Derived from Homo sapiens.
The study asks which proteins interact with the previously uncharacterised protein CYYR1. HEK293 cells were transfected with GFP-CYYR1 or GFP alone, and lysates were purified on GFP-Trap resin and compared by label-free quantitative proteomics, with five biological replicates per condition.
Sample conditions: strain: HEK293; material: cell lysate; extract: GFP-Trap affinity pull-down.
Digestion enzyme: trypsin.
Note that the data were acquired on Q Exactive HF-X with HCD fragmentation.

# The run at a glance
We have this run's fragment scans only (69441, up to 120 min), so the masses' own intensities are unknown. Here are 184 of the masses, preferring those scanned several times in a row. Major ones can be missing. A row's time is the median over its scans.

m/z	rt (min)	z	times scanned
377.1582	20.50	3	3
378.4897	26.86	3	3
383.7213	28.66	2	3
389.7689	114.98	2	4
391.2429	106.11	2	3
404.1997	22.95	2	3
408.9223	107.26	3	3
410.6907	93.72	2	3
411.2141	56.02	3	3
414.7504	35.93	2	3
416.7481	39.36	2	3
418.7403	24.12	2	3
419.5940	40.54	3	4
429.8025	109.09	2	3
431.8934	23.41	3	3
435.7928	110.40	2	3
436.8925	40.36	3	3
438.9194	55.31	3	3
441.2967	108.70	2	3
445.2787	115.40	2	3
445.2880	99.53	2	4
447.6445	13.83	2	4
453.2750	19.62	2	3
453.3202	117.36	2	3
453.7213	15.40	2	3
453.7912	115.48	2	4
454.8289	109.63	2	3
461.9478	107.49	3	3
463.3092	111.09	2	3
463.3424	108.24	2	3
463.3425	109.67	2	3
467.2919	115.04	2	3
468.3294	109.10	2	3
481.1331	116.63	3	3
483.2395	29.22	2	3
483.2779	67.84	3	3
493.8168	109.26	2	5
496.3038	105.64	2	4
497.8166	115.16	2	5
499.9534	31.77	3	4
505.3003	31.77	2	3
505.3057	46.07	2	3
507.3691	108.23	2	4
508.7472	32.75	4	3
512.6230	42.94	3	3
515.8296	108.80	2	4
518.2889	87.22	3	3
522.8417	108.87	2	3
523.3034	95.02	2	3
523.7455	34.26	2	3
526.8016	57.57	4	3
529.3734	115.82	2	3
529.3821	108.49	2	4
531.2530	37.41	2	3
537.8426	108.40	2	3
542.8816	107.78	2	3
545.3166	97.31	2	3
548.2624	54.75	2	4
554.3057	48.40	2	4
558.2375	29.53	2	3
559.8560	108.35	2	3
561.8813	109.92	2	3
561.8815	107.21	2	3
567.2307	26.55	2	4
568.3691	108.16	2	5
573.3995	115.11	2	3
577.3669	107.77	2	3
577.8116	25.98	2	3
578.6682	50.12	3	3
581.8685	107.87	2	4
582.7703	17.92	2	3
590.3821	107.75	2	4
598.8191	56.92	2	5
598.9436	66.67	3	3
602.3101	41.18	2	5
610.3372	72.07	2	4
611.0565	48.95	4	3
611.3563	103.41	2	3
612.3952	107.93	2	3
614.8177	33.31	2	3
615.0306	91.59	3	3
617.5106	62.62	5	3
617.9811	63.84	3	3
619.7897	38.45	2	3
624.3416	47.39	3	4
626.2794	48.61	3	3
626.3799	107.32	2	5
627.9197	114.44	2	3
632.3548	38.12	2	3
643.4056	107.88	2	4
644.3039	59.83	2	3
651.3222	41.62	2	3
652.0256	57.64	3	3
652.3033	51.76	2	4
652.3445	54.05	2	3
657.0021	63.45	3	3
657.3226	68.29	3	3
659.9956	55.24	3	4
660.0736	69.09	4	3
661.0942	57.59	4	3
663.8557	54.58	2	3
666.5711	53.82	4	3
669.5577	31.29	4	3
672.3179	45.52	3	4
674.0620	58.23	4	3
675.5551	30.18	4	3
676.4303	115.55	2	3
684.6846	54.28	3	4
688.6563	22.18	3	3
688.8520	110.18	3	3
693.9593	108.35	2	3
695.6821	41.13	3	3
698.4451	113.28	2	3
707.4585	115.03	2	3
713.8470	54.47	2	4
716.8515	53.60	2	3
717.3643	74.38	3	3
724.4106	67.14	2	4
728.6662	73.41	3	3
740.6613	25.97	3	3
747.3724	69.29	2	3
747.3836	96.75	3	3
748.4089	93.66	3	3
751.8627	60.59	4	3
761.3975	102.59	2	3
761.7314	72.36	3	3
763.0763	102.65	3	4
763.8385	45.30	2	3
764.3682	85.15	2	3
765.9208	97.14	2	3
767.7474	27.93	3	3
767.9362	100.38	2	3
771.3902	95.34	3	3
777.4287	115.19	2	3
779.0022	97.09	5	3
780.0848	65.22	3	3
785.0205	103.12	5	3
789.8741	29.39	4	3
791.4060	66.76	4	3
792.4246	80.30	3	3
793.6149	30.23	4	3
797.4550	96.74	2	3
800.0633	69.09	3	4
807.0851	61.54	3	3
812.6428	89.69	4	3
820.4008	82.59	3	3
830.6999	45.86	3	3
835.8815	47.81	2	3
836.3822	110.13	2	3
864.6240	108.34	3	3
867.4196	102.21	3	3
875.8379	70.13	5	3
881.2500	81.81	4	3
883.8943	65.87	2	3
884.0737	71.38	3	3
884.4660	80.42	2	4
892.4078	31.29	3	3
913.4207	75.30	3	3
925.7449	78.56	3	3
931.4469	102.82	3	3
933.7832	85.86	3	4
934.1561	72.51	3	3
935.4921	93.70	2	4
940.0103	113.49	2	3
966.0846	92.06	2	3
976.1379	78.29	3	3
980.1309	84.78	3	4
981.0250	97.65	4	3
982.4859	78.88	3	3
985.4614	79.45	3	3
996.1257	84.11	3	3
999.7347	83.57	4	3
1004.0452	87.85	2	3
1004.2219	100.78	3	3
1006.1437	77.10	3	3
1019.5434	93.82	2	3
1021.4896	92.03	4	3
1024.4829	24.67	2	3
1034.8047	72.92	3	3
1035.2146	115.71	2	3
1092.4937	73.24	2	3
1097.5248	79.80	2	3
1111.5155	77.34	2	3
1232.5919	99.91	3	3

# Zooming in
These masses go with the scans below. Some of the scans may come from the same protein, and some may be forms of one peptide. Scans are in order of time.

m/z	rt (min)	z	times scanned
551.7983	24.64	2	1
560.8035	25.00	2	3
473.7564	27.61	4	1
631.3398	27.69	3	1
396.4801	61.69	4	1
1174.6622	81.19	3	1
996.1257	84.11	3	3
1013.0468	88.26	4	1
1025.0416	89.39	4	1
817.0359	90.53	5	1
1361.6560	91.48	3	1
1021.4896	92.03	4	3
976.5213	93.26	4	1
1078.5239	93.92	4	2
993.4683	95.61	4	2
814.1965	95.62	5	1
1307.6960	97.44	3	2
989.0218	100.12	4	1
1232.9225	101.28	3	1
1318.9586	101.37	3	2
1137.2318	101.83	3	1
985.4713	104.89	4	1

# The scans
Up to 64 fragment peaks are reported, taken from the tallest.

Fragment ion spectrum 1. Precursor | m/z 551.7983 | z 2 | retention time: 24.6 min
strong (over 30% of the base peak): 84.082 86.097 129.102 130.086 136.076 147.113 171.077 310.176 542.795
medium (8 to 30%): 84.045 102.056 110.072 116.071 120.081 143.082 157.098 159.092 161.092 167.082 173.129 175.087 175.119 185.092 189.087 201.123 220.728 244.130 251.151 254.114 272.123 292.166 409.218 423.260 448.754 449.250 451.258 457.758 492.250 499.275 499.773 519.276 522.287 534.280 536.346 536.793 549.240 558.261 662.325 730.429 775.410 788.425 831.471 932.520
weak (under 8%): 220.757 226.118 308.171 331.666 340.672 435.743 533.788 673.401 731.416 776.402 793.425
What each peak is: 147.113 y1 | 310.176 y2 | 423.260 y3 | 536.346 y4 | 673.401 y5 | 730.429 y6 | 831.471 y7 | 457.758 y8^2 | 189.087 b2 | 272.123 b3 | 340.672 b7^2 | 793.425 b8 | 129.102 y1-H2O | 130.086 y1-NH3 | 292.166 y2-H2O | 448.754 y8-H2O^2 | 449.250 y8-NH3^2 | 499.275 y9-H2O^2 | 499.773 y9-NH3^2 | 171.077 b2-H2O | 254.114 b3-H2O | 549.240 b6-H2O | 662.325 b7-H2O | 331.666 b7-H2O^2 | 775.410 b8-H2O | 161.092 a2 | 244.130 a3 | 542.795 precursor-H2O^2 | 157.098 internal TT(-18.01)-CO | 167.082 internal TT(-18.01)-H2O | 185.092 internal TT(-18.01) | 251.151 internal HL | 308.171 internal GHL | 409.218 internal TGHL | 84.082 immonium K-NH3 | 86.097 immonium L/I | 110.072 immonium H | 136.076 immonium Y
Rank 1: STT(-18.01)TGHLIYK, probability 0.60; ST(-18.01)TTGHLIYK, probability 0.15; S(-18.01)TTTGHLIYK, probability 0.10
Too few site-determining ions to place the modification firmly.

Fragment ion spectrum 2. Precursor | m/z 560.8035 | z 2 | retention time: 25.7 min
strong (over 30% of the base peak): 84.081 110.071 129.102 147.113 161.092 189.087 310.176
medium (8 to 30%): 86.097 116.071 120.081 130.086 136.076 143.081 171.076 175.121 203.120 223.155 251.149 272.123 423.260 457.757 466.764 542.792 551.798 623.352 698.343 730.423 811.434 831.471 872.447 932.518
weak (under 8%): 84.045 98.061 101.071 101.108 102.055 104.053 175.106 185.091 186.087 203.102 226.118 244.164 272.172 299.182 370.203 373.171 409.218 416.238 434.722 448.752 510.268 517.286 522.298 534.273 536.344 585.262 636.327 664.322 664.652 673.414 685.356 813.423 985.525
What each peak is: 147.113 y1 | 310.176 y2 | 423.260 y3 | 536.344 y4 | 730.423 y6 | 831.471 y7 | 416.238 y7^2 | 932.518 y8 | 466.764 y8^2 | 517.286 y9^2 | 189.087 b2 | 585.262 b6 | 698.343 b7 | 811.434 b8 | 129.102 y1-H2O | 130.086 y1-NH3 | 457.757 y8-H2O^2 | 171.076 b2-H2O | 272.123 b3-H2O | 373.171 b4-H2O | 161.092 a2 | 551.798 precursor-H2O^2 | 175.106 internal TT-CO | 185.091 internal TT-H2O | 203.102 internal TT | 223.155 internal HL-CO | 251.149 internal HL | 409.218 internal TGHL | 84.081 immonium K-NH3 | 86.097 immonium L/I | 101.108 immonium K | 110.071 immonium H | 136.076 immonium Y
Rank 1: STTTGHLIYK, probability 0.99

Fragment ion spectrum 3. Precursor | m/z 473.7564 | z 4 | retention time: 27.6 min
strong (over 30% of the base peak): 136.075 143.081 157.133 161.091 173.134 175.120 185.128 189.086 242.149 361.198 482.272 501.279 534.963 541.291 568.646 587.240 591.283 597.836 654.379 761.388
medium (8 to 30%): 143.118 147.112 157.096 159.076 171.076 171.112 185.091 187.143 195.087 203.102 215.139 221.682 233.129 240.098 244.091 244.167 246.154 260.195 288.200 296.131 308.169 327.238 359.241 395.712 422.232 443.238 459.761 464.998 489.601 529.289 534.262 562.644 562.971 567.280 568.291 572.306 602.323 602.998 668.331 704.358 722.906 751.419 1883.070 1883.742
What each peak is: 175.120 y1 | 173.134 y2^2 | 395.712 y7^2 | 459.761 y8^2 | 541.291 y9^2 | 361.198 y9^3 | 597.836 y10^2 | 654.379 y11^2 | 722.906 y12^2 | 482.272 y12^3 | 751.419 y13^2 | 501.279 y13^3 | 534.963 y14^3 | 568.646 y15^3 | 602.323 y16^3 | 189.086 b2 | 171.076 b2-H2O | 161.091 a2 | 143.118 internal GI-CO | 159.076 internal TG | 171.112 internal GI | 185.091 internal TT-H2O | 195.087 internal GH | 203.102 internal TT | 308.169 internal GHL | 136.075 immonium Y
Rank 1: STTTGHLIYKCGGIDK(+42.05)R, probability 0.85

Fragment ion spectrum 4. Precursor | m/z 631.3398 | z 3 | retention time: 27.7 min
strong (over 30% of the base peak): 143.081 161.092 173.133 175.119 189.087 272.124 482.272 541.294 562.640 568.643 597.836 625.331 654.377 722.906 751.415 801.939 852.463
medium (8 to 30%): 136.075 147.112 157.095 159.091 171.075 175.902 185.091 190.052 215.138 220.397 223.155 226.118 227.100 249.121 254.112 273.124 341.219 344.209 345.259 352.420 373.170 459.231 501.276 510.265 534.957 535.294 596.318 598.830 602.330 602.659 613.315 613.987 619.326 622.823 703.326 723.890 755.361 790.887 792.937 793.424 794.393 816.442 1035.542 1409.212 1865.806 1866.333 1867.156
Same neutral mass as scan 3, at another charge and at about the same time. Recurring here: that scan's y2^2, y9^2, y10^2, y11^2, y12^2, y13^2, y15^3 and y16^3.
What each peak is: 175.119 y1 | 345.259 y2 | 173.133 y2^2 | 344.209 y6^2 | 541.294 y9^2 | 597.836 y10^2 | 654.377 y11^2 | 722.906 y12^2 | 751.415 y13^2 | 801.939 y14^2 | 852.463 y15^2 | 568.643 y15^3 | 602.330 y16^3 | 189.087 b2 | 792.937 y14-H2O^2 | 171.075 b2-H2O | 272.124 b3-H2O | 373.170 b4-H2O | 793.424 b8-H2O | 161.092 a2 | 625.331 precursor-H2O^3 | 136.075 immonium Y | 602.659 y16^3 isotope
Rank 1: STTTGHLIYKCGGIDK(+42.05)R, probability 0.90

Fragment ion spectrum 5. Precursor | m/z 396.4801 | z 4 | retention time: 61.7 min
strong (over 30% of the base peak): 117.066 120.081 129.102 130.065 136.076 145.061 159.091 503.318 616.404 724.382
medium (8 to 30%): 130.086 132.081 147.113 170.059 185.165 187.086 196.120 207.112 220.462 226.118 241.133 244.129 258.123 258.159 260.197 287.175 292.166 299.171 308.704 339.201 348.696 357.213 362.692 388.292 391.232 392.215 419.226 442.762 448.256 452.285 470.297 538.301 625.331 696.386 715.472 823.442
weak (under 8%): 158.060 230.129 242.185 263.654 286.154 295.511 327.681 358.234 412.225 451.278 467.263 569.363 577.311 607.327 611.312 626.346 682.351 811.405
What each peak is: 147.113 y1 | 260.197 y2 | 388.292 y3 | 503.318 y4 | 616.404 y5 | 308.704 y5^2 | 715.472 y6 | 358.234 y6^2 | 451.278 y7^2 | 145.061 b2 | 448.256 b4 | 611.312 b5 | 682.351 b6 | 129.102 y1-H2O | 130.086 y1-NH3 | 242.185 y2-H2O | 442.762 y7-NH3^2 | 117.066 a2 | 230.129 internal AW-CO | 244.129 internal DK | 258.123 internal AW | 258.159 internal WV-CO | 286.154 internal WV | 357.213 internal LDK | 391.232 internal SFK(+28.03) | 467.263 internal FK(+28.03)Y | 470.297 internal LDKL | 538.301 internal FK(+28.03)YA | 577.311 internal K(+28.03)YAW | 120.081 immonium F | 136.076 immonium Y | 159.091 immonium W
Rank 1: GSFK(+28.03)YAWVLDKLK, probability 0.85

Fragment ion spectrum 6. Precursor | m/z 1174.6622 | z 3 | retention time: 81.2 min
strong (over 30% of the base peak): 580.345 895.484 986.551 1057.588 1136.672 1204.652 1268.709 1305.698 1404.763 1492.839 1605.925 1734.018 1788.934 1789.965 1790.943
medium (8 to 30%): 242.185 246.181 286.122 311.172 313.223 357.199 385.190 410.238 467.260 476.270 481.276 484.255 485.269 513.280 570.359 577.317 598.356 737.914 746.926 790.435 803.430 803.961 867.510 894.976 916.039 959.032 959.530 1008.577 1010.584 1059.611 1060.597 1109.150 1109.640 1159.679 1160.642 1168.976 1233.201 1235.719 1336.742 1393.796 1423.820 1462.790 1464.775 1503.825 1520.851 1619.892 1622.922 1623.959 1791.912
What each peak is: 246.181 y2 | 476.270 y4 | 577.317 y5 | 790.435 y7 | 986.551 y9 | 1057.588 y10 | 1204.652 y11 | 1305.698 y12 | 1404.763 y13 | 1503.825 y14 | 1788.934 y17 | 894.976 y17^2 | 959.032 y18^2 | 1462.790 y28^2 | 598.356 b7 | 1235.719 b13 | 1336.742 b14 | 1393.796 b15 | 1492.839 b16 | 746.926 b16^2 | 1605.925 b17 | 1734.018 b18 | 867.510 b18^2 | 916.039 b19^2 | 1059.611 b22^2 | 1109.150 b23^2 | 1159.679 b24^2 | 1233.201 b25^2 | 1268.709 b26^2 | 1423.820 b29^2 | 485.269 y9-NH3^2 | 481.276 b6-H2O | 580.345 b7-H2O | 737.914 b16-H2O^2 | 570.359 a7 | 1168.976 precursor-NH3^3 | 242.185 internal LK | 286.122 internal PGM | 311.172 internal PVN | 385.190 internal PGMV | 410.238 internal PVNV | 484.255 internal PGMVV | 895.484 y17^2 isotope | 959.530 y18^2 isotope
Rank 1: IGGIGTVPVGRVETGVLKPGMVVTFAPVNVTTEVK, probability 0.99

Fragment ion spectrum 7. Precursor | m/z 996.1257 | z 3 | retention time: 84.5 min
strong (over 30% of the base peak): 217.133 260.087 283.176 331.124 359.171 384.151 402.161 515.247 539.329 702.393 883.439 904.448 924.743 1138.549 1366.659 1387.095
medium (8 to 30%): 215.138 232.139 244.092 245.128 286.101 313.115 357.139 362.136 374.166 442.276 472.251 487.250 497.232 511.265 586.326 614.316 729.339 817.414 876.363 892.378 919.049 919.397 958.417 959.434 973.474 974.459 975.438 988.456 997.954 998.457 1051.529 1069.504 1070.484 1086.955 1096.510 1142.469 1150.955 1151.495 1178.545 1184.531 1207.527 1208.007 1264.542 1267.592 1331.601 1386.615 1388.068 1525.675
What each peak is: 232.139 y2 | 442.276 y4 | 539.329 y5 | 702.393 y6 | 817.414 y7 | 904.448 y8 | 1051.529 y9 | 1138.549 y10 | 1267.592 y11 | 1366.659 y12 | 998.457 y18^2 | 260.087 b3 | 331.124 b4 | 402.161 b5 | 515.247 b6 | 614.316 b7 | 729.339 b8 | 892.378 b9 | 313.115 b4-H2O | 384.151 b5-H2O | 497.232 b6-H2O | 1070.484 b11-H2O | 1264.542 b24-NH3^2 | 374.166 a5 | 487.250 a6 | 244.092 internal GDA | 283.176 internal PGK
Rank 1: SGDAAIVDM(+31.99)VPGKPM(+15.99)CVESFSDYPPLGR, probability 0.85

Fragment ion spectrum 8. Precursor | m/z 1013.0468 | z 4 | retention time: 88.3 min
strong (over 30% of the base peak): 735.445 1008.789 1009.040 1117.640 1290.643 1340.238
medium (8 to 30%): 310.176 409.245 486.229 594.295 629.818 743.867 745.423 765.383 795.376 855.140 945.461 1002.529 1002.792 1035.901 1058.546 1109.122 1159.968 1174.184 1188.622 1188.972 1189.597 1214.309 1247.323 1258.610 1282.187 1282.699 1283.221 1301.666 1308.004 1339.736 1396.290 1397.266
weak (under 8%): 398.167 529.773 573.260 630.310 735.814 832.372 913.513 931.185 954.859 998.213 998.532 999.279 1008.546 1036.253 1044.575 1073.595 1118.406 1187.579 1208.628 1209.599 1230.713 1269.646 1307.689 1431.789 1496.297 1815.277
What each peak is: 310.176 y2 | 409.245 y3 | 735.445 y12^2 | 1117.640 y19^2 | 745.423 y19^3 | 1174.184 y20^2 | 1230.713 y21^2 | 855.140 y22^3 | 1339.736 y23^2 | 1396.290 y24^2 | 931.185 y24^3 | 1431.789 y25^2 | 954.859 y25^3 | 1496.297 y26^2 | 1307.689 y36^3 | 486.229 b5 | 573.260 b6 | 832.372 b9 | 945.461 b10 | 1058.546 b11 | 529.773 b11^2 | 1187.579 b12 | 594.295 b12^2 | 1258.610 b13 | 629.818 b13^2 | 743.867 b15^2 | 795.376 b16^2 | 1290.643 b25^2 | 1214.309 b34^3 | 1247.323 b35^3 | 1301.666 b36^3 | 1109.122 y19-NH3^2 | 398.167 b4-NH3 | 1008.546 precursor-H2O^4 | 1008.789 precursor-NH3^4 | 1009.040 precursor-NH3^4 isotope | 1340.238 y23^2 isotope
Rank 1: KDGNASGTTLLEALDCILPPTRPTDKPLRLPLQDVYK, probability 0.90

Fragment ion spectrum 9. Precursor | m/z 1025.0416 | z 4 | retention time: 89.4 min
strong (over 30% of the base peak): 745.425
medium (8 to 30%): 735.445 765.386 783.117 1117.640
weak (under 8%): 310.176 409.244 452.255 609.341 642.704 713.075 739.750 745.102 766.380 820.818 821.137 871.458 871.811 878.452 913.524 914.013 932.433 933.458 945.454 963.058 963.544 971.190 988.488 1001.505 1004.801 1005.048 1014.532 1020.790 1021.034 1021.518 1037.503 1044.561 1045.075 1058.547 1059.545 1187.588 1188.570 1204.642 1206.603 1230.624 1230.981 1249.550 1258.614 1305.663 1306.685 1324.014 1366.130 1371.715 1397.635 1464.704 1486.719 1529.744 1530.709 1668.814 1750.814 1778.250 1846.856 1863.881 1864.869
What each peak is: 310.176 y2 | 409.244 y3 | 735.445 y12^2 | 713.075 y18^3 | 1117.640 y19^2 | 745.425 y19^3 | 783.117 y20^3 | 820.818 y21^3 | 1204.642 y32^3 | 945.454 b10 | 1058.547 b11 | 1187.588 b12 | 1258.614 b13 | 1371.715 b14 | 1486.719 b15 | 1750.814 b17 | 1863.881 b18 | 1206.603 b23^2 | 1846.856 b18-NH3 | 1230.624 a13 | 1020.790 precursor-NH3^4 | 1021.034 precursor-NH3^4 isotope | 1059.545 b11 isotope | 1864.869 b18 isotope
Rank 1: KDGNASGTTLLEALDC(+47.98)ILPPTRPTDKPLRLPLQDVYK, probability 0.40

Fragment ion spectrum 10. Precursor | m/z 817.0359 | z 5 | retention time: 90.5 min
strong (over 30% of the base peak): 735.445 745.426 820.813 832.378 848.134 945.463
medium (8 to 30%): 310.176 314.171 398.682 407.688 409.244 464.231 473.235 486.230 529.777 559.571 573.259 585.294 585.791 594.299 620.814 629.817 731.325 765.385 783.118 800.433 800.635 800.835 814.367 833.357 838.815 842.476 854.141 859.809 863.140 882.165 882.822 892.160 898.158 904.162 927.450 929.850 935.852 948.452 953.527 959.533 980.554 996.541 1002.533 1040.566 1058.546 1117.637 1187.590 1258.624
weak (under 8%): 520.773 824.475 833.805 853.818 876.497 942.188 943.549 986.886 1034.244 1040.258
What each peak is: 310.176 y2 | 409.244 y3 | 735.445 y12^2 | 1117.637 y19^2 | 745.426 y19^3 | 783.118 y20^3 | 820.813 y21^3 | 904.162 y23^3 | 486.230 b5 | 573.259 b6 | 731.325 b8 | 832.378 b9 | 945.463 b10 | 473.235 b10^2 | 1058.546 b11 | 529.777 b11^2 | 1187.590 b12 | 594.299 b12^2 | 1258.624 b13 | 629.817 b13^2 | 814.367 b9-H2O | 407.688 b9-H2O^2 | 927.450 b10-H2O | 464.231 b10-H2O^2 | 520.773 b11-H2O^2 | 585.294 b12-H2O^2 | 585.791 b12-NH3^2 | 620.814 b13-H2O^2 | 314.171 internal LEA
Rank 1: KDGNASGTTLLEALDC(+31.99)ILPPTRPTDKPLRLPLQDVYK, probability 0.35

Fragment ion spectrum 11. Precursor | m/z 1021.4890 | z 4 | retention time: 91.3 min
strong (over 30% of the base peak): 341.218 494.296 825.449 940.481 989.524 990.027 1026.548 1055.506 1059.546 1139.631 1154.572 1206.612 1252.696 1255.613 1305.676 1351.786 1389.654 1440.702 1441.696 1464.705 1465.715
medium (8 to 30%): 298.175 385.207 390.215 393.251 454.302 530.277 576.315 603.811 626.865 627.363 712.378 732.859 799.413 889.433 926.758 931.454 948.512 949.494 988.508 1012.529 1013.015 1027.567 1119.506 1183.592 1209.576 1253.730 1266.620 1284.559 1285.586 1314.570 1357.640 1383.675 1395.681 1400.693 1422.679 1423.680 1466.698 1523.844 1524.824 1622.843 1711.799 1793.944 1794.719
What each peak is: 390.215 y3 | 948.512 y7 | 1209.576 y9 | 1464.705 y12 | 732.859 y12^2 | 1119.506 y19^2 | 1284.559 y22^2 | 1389.654 y24^2 | 926.758 y24^3 | 576.315 b5 | 889.433 b8 | 988.508 b9 | 1059.546 b10 | 530.277 b10^2 | 1206.612 b11 | 603.811 b11^2 | 1305.676 b12 | 1357.640 y24-CH4SO^2 | 298.175 internal PIS | 1465.715 y12 isotope
Rank 1: KIGYNPDTVAFVPISGWNGDNMLEPSANM(+15.99)PWFKGWK, probability 0.90
Another precursor seems to contribute: NIILEEGKEILVGDVGQTVDDPYATFVK, 3+, precursor 1021.53. Ions: 341.218 b3 | 393.251 y3 | 454.302 b4 | 494.296 y4 | 825.449 y7 | 940.481 y8 | 1026.548 b9 | 1055.506 y9 | 1139.631 b10 | 1154.572 y10 | 1255.613 y11 | 1351.786 b12 | 1383.675 y12 | 1440.702 y13

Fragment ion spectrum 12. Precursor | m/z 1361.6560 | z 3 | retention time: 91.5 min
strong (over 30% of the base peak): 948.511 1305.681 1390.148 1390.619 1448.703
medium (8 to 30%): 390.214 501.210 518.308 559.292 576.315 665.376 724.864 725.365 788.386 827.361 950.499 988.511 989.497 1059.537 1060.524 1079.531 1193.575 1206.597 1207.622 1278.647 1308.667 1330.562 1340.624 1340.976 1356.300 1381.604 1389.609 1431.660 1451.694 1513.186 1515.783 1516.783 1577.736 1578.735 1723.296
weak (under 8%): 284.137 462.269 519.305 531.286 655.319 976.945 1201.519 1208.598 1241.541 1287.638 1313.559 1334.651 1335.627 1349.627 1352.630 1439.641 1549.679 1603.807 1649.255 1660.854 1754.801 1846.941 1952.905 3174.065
Same neutral mass as scan 11, at another charge and at about the same time. A modification may sit on another residue here, which would move the fragments between the two sites. Shared peaks include that scan's b5, b9, b10, b11, b12, y3 and y7.
What each peak is: 390.214 y3 | 518.308 y4 | 665.376 y5 | 948.511 y7 | 1079.531 y8 | 1193.575 y9 | 1448.703 y12 | 724.864 y12^2 | 1577.736 y13 | 462.269 b4 | 576.315 b5 | 788.386 b7 | 988.511 b9 | 1059.537 b10 | 1206.597 b11 | 1305.681 b12 | 1334.651 y11-NH3 | 1431.660 y12-NH3 | 559.292 b5-NH3 | 284.137 internal PW | 501.210 internal PSANM | 655.319 internal PISGWN | 725.365 y12^2 isotope | 1578.735 y13 isotope
Rank 1: KIGYNPDTVAFVPISGWNGDNM(+15.99)LEPSANMPWFKGWK, probability 0.90

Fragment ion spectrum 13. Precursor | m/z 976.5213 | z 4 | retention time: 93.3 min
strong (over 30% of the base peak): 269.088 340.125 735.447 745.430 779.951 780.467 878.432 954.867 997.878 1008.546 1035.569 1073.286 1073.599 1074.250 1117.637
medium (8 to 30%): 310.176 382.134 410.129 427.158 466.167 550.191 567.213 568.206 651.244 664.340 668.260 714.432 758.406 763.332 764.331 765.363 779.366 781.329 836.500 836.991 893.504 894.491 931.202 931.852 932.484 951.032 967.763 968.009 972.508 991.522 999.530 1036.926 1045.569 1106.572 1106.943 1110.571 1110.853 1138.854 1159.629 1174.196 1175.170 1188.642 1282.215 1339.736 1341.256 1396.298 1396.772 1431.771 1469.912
What each peak is: 310.176 y2 | 1469.912 y12 | 735.447 y12^2 | 1117.637 y19^2 | 745.430 y19^3 | 1174.196 y20^2 | 1282.215 y22^2 | 1339.736 y23^2 | 893.504 y23^3 | 1396.298 y24^2 | 931.202 y24^3 | 1431.771 y25^2 | 954.867 y25^3 | 997.878 y26^3 | 1035.569 y27^3 | 1073.286 y28^3 | 1106.943 y29^3 | 1159.629 y31^3 | 1188.642 y32^3 | 269.088 b3 | 340.125 b4 | 427.158 b5 | 410.129 b5-NH3 | 466.167 b6-H2O | 567.213 b7-H2O | 568.206 b7-NH3 | 668.260 b8-H2O
Rank 1: D(-18.01)GNASGTTLLEALDCILPPTRPTDKPLRLPLQDVYK, probability 0.35

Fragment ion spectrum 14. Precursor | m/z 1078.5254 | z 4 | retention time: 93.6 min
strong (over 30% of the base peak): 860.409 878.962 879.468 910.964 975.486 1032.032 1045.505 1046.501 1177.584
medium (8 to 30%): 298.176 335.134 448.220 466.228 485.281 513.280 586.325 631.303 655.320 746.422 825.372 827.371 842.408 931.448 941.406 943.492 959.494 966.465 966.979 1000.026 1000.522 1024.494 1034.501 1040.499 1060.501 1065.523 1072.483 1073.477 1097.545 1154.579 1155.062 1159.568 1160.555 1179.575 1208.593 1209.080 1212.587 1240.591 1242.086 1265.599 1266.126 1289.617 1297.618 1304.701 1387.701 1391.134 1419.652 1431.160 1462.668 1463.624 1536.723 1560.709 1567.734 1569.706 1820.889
What each peak is: 746.422 y6 | 1304.701 y10 | 910.964 y15^2 | 975.486 y16^2 | 1032.032 y17^2 | 1097.545 y18^2 | 1154.579 y19^2 | 1240.591 y21^2 | 1297.618 y22^2 | 1462.668 y25^2 | 1567.734 y27^2 | 1045.505 y27^3 | 448.220 b4 | 860.409 b8 | 931.448 b9 | 1177.584 b11 | 1387.701 b13 | 878.962 y15-CH4SO^2 | 943.492 y16-CH4SO^2 | 966.465 y16-H2O^2 | 966.979 y16-NH3^2 | 1000.026 y17-CH4SO^2 | 1208.593 y21-CH4SO^2 | 842.408 b8-H2O | 1060.501 b10-H2O | 1159.568 b11-H2O | 1160.555 b11-NH3 | 298.176 internal PIS | 335.134 internal GYN | 631.303 internal PDTVAF | 655.320 internal PISGWN | 879.468 y15-CH4SO^2 isotope | 1000.522 y17-CH4SO^2 isotope
Rank 1: IGYNPDTVAFVPISGWNGDNMLEPSANM(+15.99)PWFKGWKVTR, probability 0.90

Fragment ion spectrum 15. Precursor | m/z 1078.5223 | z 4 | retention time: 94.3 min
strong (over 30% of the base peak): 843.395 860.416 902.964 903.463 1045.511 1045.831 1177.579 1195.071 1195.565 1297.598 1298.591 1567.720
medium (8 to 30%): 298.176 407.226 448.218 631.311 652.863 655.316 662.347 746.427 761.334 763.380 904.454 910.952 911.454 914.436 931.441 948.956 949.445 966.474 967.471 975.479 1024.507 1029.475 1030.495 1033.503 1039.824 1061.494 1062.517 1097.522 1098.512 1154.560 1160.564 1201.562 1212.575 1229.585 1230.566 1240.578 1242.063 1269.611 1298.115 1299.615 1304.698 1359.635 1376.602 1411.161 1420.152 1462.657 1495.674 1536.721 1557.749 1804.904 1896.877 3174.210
The same precursor as scan 14. A modification may sit on another residue here, which would move the fragments between the two sites. Shared peaks include that scan's y10, y18^2, y19^2, y21^2, y22^2, y25^2, y27^2 and y27^3.
What each peak is: 746.427 y6 | 1304.698 y10 | 652.863 y10^2 | 1804.904 y15 | 902.964 y15^2 | 967.471 y16^2 | 1097.522 y18^2 | 1154.560 y19^2 | 1240.578 y21^2 | 1297.598 y22^2 | 1462.657 y25^2 | 1567.720 y27^2 | 1045.511 y27^3 | 448.218 b4 | 761.334 b7 | 860.416 b8 | 931.441 b9 | 1177.579 b11 | 843.395 b8-NH3 | 914.436 b9-NH3 | 1061.494 b10-NH3 | 1160.564 b11-NH3 | 1062.517 precursor-CH4SO^4 | 298.176 internal PIS | 655.316 internal PISGWN | 903.463 y15^2 isotope
Rank 1: IGYNPDTVAFVPISGWNGDNM(+15.99)LEPSANMPWFKGWKVTR, probability 0.80; IGYNPDTVAFVPISGWNGDNMLEPSANM(+15.99)PWFKGWKVTR, probability 0.10
Too few site-determining ions to place the modification firmly.

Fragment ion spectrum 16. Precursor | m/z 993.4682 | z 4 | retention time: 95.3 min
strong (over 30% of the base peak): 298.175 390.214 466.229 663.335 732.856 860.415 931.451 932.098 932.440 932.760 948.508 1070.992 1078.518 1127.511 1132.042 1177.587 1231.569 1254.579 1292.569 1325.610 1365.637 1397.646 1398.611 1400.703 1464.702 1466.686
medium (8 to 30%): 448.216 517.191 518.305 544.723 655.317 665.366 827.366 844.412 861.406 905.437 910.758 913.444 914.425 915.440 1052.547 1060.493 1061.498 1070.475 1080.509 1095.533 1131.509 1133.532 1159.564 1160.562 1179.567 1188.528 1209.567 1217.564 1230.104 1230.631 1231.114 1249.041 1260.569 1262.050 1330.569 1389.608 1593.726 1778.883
Compared with scan 11, this peptide measures about 112.08 Da lighter. Shared peaks include scan 11's y3, y7, y9, y12 and y12^2.
What each peak is: 390.214 y3 | 518.305 y4 | 665.366 y5 | 948.508 y7 | 1095.533 y8 | 1209.567 y9 | 1464.702 y12 | 732.856 y12^2 | 1593.726 y13 | 1070.475 y18^2 | 1127.511 y19^2 | 1249.041 y21^2 | 1292.569 y22^2 | 1397.646 y24^2 | 932.098 y24^3 | 448.216 b4 | 860.415 b8 | 931.451 b9 | 1078.518 b10 | 1177.587 b11 | 1400.703 y12-CH4SO | 1260.569 y22-CH4SO^2 | 1365.637 y24-CH4SO^2 | 913.444 b9-H2O | 914.425 b9-NH3 | 1060.493 b10-H2O | 1061.498 b10-NH3 | 1159.564 b11-H2O | 1160.562 b11-NH3 | 298.175 internal PIS | 655.317 internal PISGWN | 932.440 y24^3 isotope
Rank 1: IGYNPDTVAFVPISGWNGDNM(+15.99)LEPSANM(+15.99)PWFKGWK, probability 0.99

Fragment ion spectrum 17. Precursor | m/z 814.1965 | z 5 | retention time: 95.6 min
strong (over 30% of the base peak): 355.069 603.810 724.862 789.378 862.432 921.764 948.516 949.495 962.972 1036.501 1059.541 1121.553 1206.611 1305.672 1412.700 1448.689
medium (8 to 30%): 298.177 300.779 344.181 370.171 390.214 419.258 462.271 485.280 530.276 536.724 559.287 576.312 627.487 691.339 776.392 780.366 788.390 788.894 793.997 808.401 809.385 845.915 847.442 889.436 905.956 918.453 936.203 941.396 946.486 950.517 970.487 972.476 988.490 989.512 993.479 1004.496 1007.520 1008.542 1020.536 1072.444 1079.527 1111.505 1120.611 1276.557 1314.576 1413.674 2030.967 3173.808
Relative to scan 11, the neutral mass is about 15.98 Da lighter. Recurring here: that scan's b8, b10, b10^2, b11, b11^2, b12, y3 and y7. Moved by the same mass, divided by the ion's charge: scan 11's y12^2 to 724.862, y19^2 to 1111.505, y22^2 to 1276.557.
What each peak is: 390.214 y3 | 948.516 y7 | 724.862 y12^2 | 789.378 y13^2 | 845.915 y14^2 | 1111.505 y19^2 | 1276.557 y22^2 | 462.271 b4 | 576.312 b5 | 788.390 b7 | 889.436 b8 | 1059.541 b10 | 530.276 b10^2 | 1206.611 b11 | 603.810 b11^2 | 1305.672 b12 | 780.366 y13-H2O^2 | 559.287 b5-NH3 | 970.487 b9-H2O | 298.177 internal PIS | 370.171 internal PSAN
Rank 1: KIGYNPDTVAFVPISGWNGDNMLEPSANMPWFKGWK, probability 0.90

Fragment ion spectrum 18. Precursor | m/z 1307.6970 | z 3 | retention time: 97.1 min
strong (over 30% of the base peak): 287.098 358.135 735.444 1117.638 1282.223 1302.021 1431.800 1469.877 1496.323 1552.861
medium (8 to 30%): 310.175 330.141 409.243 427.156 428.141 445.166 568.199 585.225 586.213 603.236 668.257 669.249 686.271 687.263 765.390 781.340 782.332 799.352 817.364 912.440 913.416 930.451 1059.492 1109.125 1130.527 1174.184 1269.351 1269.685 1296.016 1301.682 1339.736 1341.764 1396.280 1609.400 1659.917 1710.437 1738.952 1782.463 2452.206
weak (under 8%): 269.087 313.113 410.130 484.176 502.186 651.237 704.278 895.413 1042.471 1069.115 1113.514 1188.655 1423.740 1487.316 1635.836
Compared with scan 8, this peptide measures about 128.09 Da lighter. Recurring here: that scan's y3, y12^2, y19^2, y20^2, y23^2, y24^2, y25^2 and y26^2. Shifted by that mass: that scan's b5 to 358.135 (b4 here), b6 to 445.166 (b5 here), b9 to 704.278 (b8 here), b10 to 817.364 (b9 here), b11 to 930.451 (b10 here).
What each peak is: 310.175 y2 | 409.243 y3 | 1469.877 y12 | 735.444 y12^2 | 1069.115 y18^2 | 1117.638 y19^2 | 1174.184 y20^2 | 1282.223 y22^2 | 1339.736 y23^2 | 1396.280 y24^2 | 1431.800 y25^2 | 1496.323 y26^2 | 1552.861 y27^2 | 1609.400 y28^2 | 1659.917 y29^2 | 1710.437 y30^2 | 1738.952 y31^2 | 1782.463 y32^2 | 1269.351 y35^3 | 287.098 b3 | 358.135 b4 | 445.166 b5 | 502.186 b6 | 603.236 b7 | 704.278 b8 | 817.364 b9 | 930.451 b10 | 1059.492 b11 | 1130.527 b12 | 2452.206 b24 | 1109.125 y19-NH3^2 | 1487.316 y26-H2O^2 | 269.087 b3-H2O | 427.156 b5-H2O | 428.141 b5-NH3 | 484.176 b6-H2O | 585.225 b7-H2O | 586.213 b7-NH3 | 686.271 b8-H2O | 687.263 b8-NH3 | 799.352 b9-H2O | 912.440 b10-H2O | 913.416 b10-NH3 | 1042.471 b11-NH3 | 1113.514 b12-NH3 | 330.141 a4 | 1301.682 precursor-H2O^3 | 1302.021 precursor-NH3^3 | 1269.685 y35^3 isotope
Rank 1: DGNASGTTLLEALDCILPPTRPTDKPLRLPLQDVYK, probability 0.98

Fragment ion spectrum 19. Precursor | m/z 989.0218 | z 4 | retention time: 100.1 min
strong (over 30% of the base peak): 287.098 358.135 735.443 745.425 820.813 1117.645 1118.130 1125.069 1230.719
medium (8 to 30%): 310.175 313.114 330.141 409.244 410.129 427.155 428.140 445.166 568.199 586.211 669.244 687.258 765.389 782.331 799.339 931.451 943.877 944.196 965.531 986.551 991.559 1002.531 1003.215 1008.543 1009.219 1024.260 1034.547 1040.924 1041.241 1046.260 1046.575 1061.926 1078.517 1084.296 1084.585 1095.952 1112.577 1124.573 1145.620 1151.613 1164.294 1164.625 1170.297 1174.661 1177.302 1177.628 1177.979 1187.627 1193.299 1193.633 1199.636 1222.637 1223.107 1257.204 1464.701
What each peak is: 310.175 y2 | 409.244 y3 | 735.443 y12^2 | 745.425 y19^3 | 1230.719 y21^2 | 820.813 y21^3 | 965.531 y25^3 | 1008.543 y26^3 | 1170.297 y31^3 | 287.098 b3 | 358.135 b4 | 445.166 b5 | 427.155 b5-H2O | 428.140 b5-NH3 | 586.211 b7-NH3 | 687.258 b8-NH3 | 330.141 a4
Rank 1: DGNASGTTLLEALDC(+31.99)ILPPTRPTDKPLRLPLQDVYK, probability 0.35

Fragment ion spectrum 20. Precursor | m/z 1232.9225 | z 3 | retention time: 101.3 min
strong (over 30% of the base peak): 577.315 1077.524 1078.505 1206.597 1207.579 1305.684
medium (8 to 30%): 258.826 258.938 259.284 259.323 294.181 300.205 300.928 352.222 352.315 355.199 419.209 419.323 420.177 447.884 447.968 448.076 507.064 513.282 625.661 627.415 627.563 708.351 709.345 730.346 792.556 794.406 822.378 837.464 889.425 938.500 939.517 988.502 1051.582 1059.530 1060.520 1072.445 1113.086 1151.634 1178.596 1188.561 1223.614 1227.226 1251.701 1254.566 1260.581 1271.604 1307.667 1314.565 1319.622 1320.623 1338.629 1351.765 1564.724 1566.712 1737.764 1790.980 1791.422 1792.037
Against scan 17, this peptide measures about 370.20 Da lighter. Recurring here: scan 17's b8, b10, b11 and b12.
What each peak is: 294.181 y2 | 577.315 y4 | 708.351 y5 | 1077.524 y9 | 1319.622 y11 | 1564.724 y13 | 889.425 b8 | 988.502 b9 | 1059.530 b10 | 1206.597 b11 | 1305.684 b12 | 1188.561 y10-H2O | 1227.226 precursor-NH3^3 | 1320.623 y11 isotope
Rank 1: KIGYNPDTVAFVPISGWN(+0.98)GDNMLEPSANMPWFK, probability 0.55; KIGYNPDTVAFVPISGWNGDNMLEPSAN(+0.98)MPWFK, probability 0.10; KIGYNPDTVAFVPISGWNGDN(+0.98)MLEPSANMPWFK, probability 0.05; KIGYNPDTVAFVPISGWNGDNMLEPSANMPWFK via the M+1 peak, probability 0.05

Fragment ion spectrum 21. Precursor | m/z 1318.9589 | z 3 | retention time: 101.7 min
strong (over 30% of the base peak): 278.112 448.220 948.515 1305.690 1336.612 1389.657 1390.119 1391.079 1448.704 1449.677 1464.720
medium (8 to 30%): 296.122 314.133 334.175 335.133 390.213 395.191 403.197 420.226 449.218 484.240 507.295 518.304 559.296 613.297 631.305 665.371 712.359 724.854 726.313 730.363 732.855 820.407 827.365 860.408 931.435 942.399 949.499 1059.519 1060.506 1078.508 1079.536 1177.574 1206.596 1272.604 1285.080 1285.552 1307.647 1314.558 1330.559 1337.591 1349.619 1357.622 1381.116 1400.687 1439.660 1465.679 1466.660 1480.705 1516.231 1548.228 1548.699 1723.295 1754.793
Relative to scan 16, the neutral mass is about 15.99 Da lighter. The peaks in common include that scan's b8, b9, b10, b11, y3, y4, y5 and y7. Moved by the same mass, divided by the ion's charge: that scan's y8 to 1079.536, y12 to 1448.704, y12^2 to 724.854, y24^2 to 1389.657.
What each peak is: 390.213 y3 | 518.304 y4 | 665.371 y5 | 948.515 y7 | 1079.536 y8 | 1448.704 y12 | 724.854 y12^2 | 1389.657 y24^2 | 1548.228 y27^2 | 334.175 b3 | 448.220 b4 | 860.408 b8 | 931.435 b9 | 1078.508 b10 | 1177.574 b11 | 1381.116 y24-NH3^2 | 1060.506 b10-H2O | 296.122 internal PDT-H2O | 314.133 internal PDT | 335.133 internal GYN | 484.240 internal PDTVA | 559.296 internal PWFK | 631.305 internal PDTVAF
Rank 1: IGYNPDTVAFVPISGWNGDNM(+15.99)LEPSANMPWFKGWK, probability 0.90

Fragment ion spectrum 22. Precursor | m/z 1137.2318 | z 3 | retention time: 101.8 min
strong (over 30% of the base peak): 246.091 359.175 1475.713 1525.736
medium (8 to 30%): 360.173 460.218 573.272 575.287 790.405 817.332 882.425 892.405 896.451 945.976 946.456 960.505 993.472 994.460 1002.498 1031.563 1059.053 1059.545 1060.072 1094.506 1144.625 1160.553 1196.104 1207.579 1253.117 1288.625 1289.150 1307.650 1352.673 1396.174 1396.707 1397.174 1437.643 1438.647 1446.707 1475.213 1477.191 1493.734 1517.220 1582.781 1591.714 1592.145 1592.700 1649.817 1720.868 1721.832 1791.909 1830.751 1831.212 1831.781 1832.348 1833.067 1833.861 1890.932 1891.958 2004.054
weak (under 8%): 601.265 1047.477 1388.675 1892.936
What each peak is: 575.287 y5 | 790.405 y7 | 960.505 y9 | 1031.563 y10 | 1307.650 y12 | 1493.734 y14 | 1649.817 y16 | 1720.868 y17 | 1791.909 y18 | 896.451 y18^2 | 1890.932 y19 | 945.976 y19^2 | 2004.054 y20 | 1059.053 y21^2 | 1253.117 y25^2 | 1288.625 y26^2 | 1352.673 y27^2 | 1396.174 y28^2 | 1446.707 y29^2 | 1475.213 y30^2 | 1525.736 y31^2 | 246.091 b2 | 359.175 b3 | 460.218 b4 | 1475.713 y14-H2O | 1517.220 y31-NH3^2 | 601.265 b6-NH3
Rank 1: NMITGTSQADCAVLIVAAGVGEFEAGISKNGQTR via the M+1 peak, probability 0.95

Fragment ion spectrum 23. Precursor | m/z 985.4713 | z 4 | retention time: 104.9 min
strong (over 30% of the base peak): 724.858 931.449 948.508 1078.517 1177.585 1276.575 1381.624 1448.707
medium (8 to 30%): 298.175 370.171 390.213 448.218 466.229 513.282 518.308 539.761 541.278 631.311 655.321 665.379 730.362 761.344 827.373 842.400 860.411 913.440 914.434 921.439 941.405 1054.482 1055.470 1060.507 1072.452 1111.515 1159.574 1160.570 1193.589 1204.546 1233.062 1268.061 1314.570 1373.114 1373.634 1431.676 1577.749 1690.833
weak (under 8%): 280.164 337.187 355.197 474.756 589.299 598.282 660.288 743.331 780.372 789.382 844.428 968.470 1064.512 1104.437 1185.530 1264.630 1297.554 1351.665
Relative to scan 21, the neutral mass is about 16.00 Da lighter. Recurring here: scan 21's b10, b11, y3, y4, y5, y7, y12 and y12^2.
What each peak is: 390.213 y3 | 518.308 y4 | 665.379 y5 | 948.508 y7 | 474.756 y7^2 | 1193.589 y9 | 1264.630 y10 | 1351.665 y11 | 1448.707 y12 | 724.858 y12^2 | 1577.749 y13 | 789.382 y13^2 | 1690.833 y14 | 968.470 y16^2 | 1054.482 y18^2 | 1111.515 y19^2 | 1204.546 y20^2 | 1233.062 y21^2 | 1276.575 y22^2 | 921.439 y24^3 | 448.218 b4 | 660.288 b6 | 761.344 b7 | 860.411 b8 | 931.449 b9 | 1078.517 b10 | 1177.585 b11 | 1431.676 y12-NH3 | 780.372 y13-H2O^2 | 1268.061 y22-NH3^2 | 1373.114 y24-NH3^2 | 743.331 b7-H2O | 842.400 b8-H2O | 913.440 b9-H2O | 914.434 b9-NH3 | 1060.507 b10-H2O | 1159.574 b11-H2O | 1160.570 b11-NH3 | 280.164 internal PIS-H2O | 298.175 internal PIS | 355.197 internal PISG | 370.171 internal PSAN | 541.278 internal PISGW | 631.311 internal PDTVAF | 655.321 internal PISGWN
Rank 1: IGYNPDTVAFVPISGWNGDNMLEPSANMPWFKGWK, probability 0.99

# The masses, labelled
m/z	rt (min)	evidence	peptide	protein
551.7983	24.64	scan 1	STT(-18.01)TGHLIYK (site uncertain)	EEF1A1 (or a close relative)
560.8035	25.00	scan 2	STTTGHLIYK	EEF1A1 (or a close relative)
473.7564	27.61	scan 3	STTTGHLIYKCGGIDK(+42.05)R	EEF1A1 (or a close relative)
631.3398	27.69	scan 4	STTTGHLIYKCGGIDK(+42.05)R	EEF1A1 (or a close relative)
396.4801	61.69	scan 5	GSFK(+28.03)YAWVLDKLK	EEF1A1 (or a close relative)
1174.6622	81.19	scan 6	IGGIGTVPVGRVETGVLKPGMVVTFAPVNVTTEVK	EEF1A1 (or a close relative)
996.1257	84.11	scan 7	SGDAAIVDM(+31.99)VPGKPM(+15.99)CVESFSDYPPLGR	EEF1A1 (or a close relative)
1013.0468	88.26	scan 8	KDGNASGTTLLEALDCILPPTRPTDKPLRLPLQDVYK	EEF1A1 (or a close relative)
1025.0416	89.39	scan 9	KDGNASGTTLLEALDC(+47.98)ILPPTRPTDKPLRLPLQDVYK (only a guess)	EEF1A1 (or a close relative), if the peptide is right
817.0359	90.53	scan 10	KDGNASGTTLLEALDC(+31.99)ILPPTRPTDKPLRLPLQDVYK (only a guess)	EEF1A1 (or a close relative), if the peptide is right
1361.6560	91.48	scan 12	KIGYNPDTVAFVPISGWNGDNM(+15.99)LEPSANMPWFKGWK	EEF1A1 (or a close relative)
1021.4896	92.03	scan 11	KIGYNPDTVAFVPISGWNGDNMLEPSANM(+15.99)PWFKGWK	EEF1A1 (or a close relative)
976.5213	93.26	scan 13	D(-18.01)GNASGTTLLEALDCILPPTRPTDKPLRLPLQDVYK (only a guess)	EEF1A1 (or a close relative), if the peptide is right
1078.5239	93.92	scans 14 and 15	IGYNPDTVAFVPISGWNGDNMLEPSANM(+15.99)PWFKGWKVTR	EEF1A1 (or a close relative)
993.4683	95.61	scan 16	IGYNPDTVAFVPISGWNGDNM(+15.99)LEPSANM(+15.99)PWFKGWK	EEF1A1 (or a close relative)
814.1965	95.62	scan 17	KIGYNPDTVAFVPISGWNGDNMLEPSANMPWFKGWK	EEF1A1 (or a close relative)
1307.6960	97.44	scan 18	DGNASGTTLLEALDCILPPTRPTDKPLRLPLQDVYK	EEF1A1 (or a close relative)
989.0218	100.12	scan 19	DGNASGTTLLEALDC(+31.99)ILPPTRPTDKPLRLPLQDVYK (only a guess)	EEF1A1 (or a close relative), if the peptide is right
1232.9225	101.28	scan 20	KIGYNPDTVAFVPISGWN(+0.98)GDNMLEPSANMPWFK (modification uncertain)	EEF1A1 (or a close relative)
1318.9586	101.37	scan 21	IGYNPDTVAFVPISGWNGDNM(+15.99)LEPSANMPWFKGWK	EEF1A1 (or a close relative)
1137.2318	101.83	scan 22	NMITGTSQADCAVLIVAAGVGEFEAGISKNGQTR via the M+1 peak	EEF1A1 (or a close relative)
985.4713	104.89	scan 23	IGYNPDTVAFVPISGWNGDNMLEPSANMPWFKGWK	EEF1A1 (or a close relative)

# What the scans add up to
- Scans 1, 2, 3, 4, 5, 6, 7, 8, 11, 12, 14, 15, 16, 17, 18, 20, 21, 22 and 23: 12 peptides of Elongation factor 1-alpha 1 (EEF1A1, P68104). These scans cover residues 21-37, 52-64, 101-134, 180-290 and 396-423 of its 462 residues. Each could also come from a close relative. Scans 9, 10, 13 and 19 may belong here too.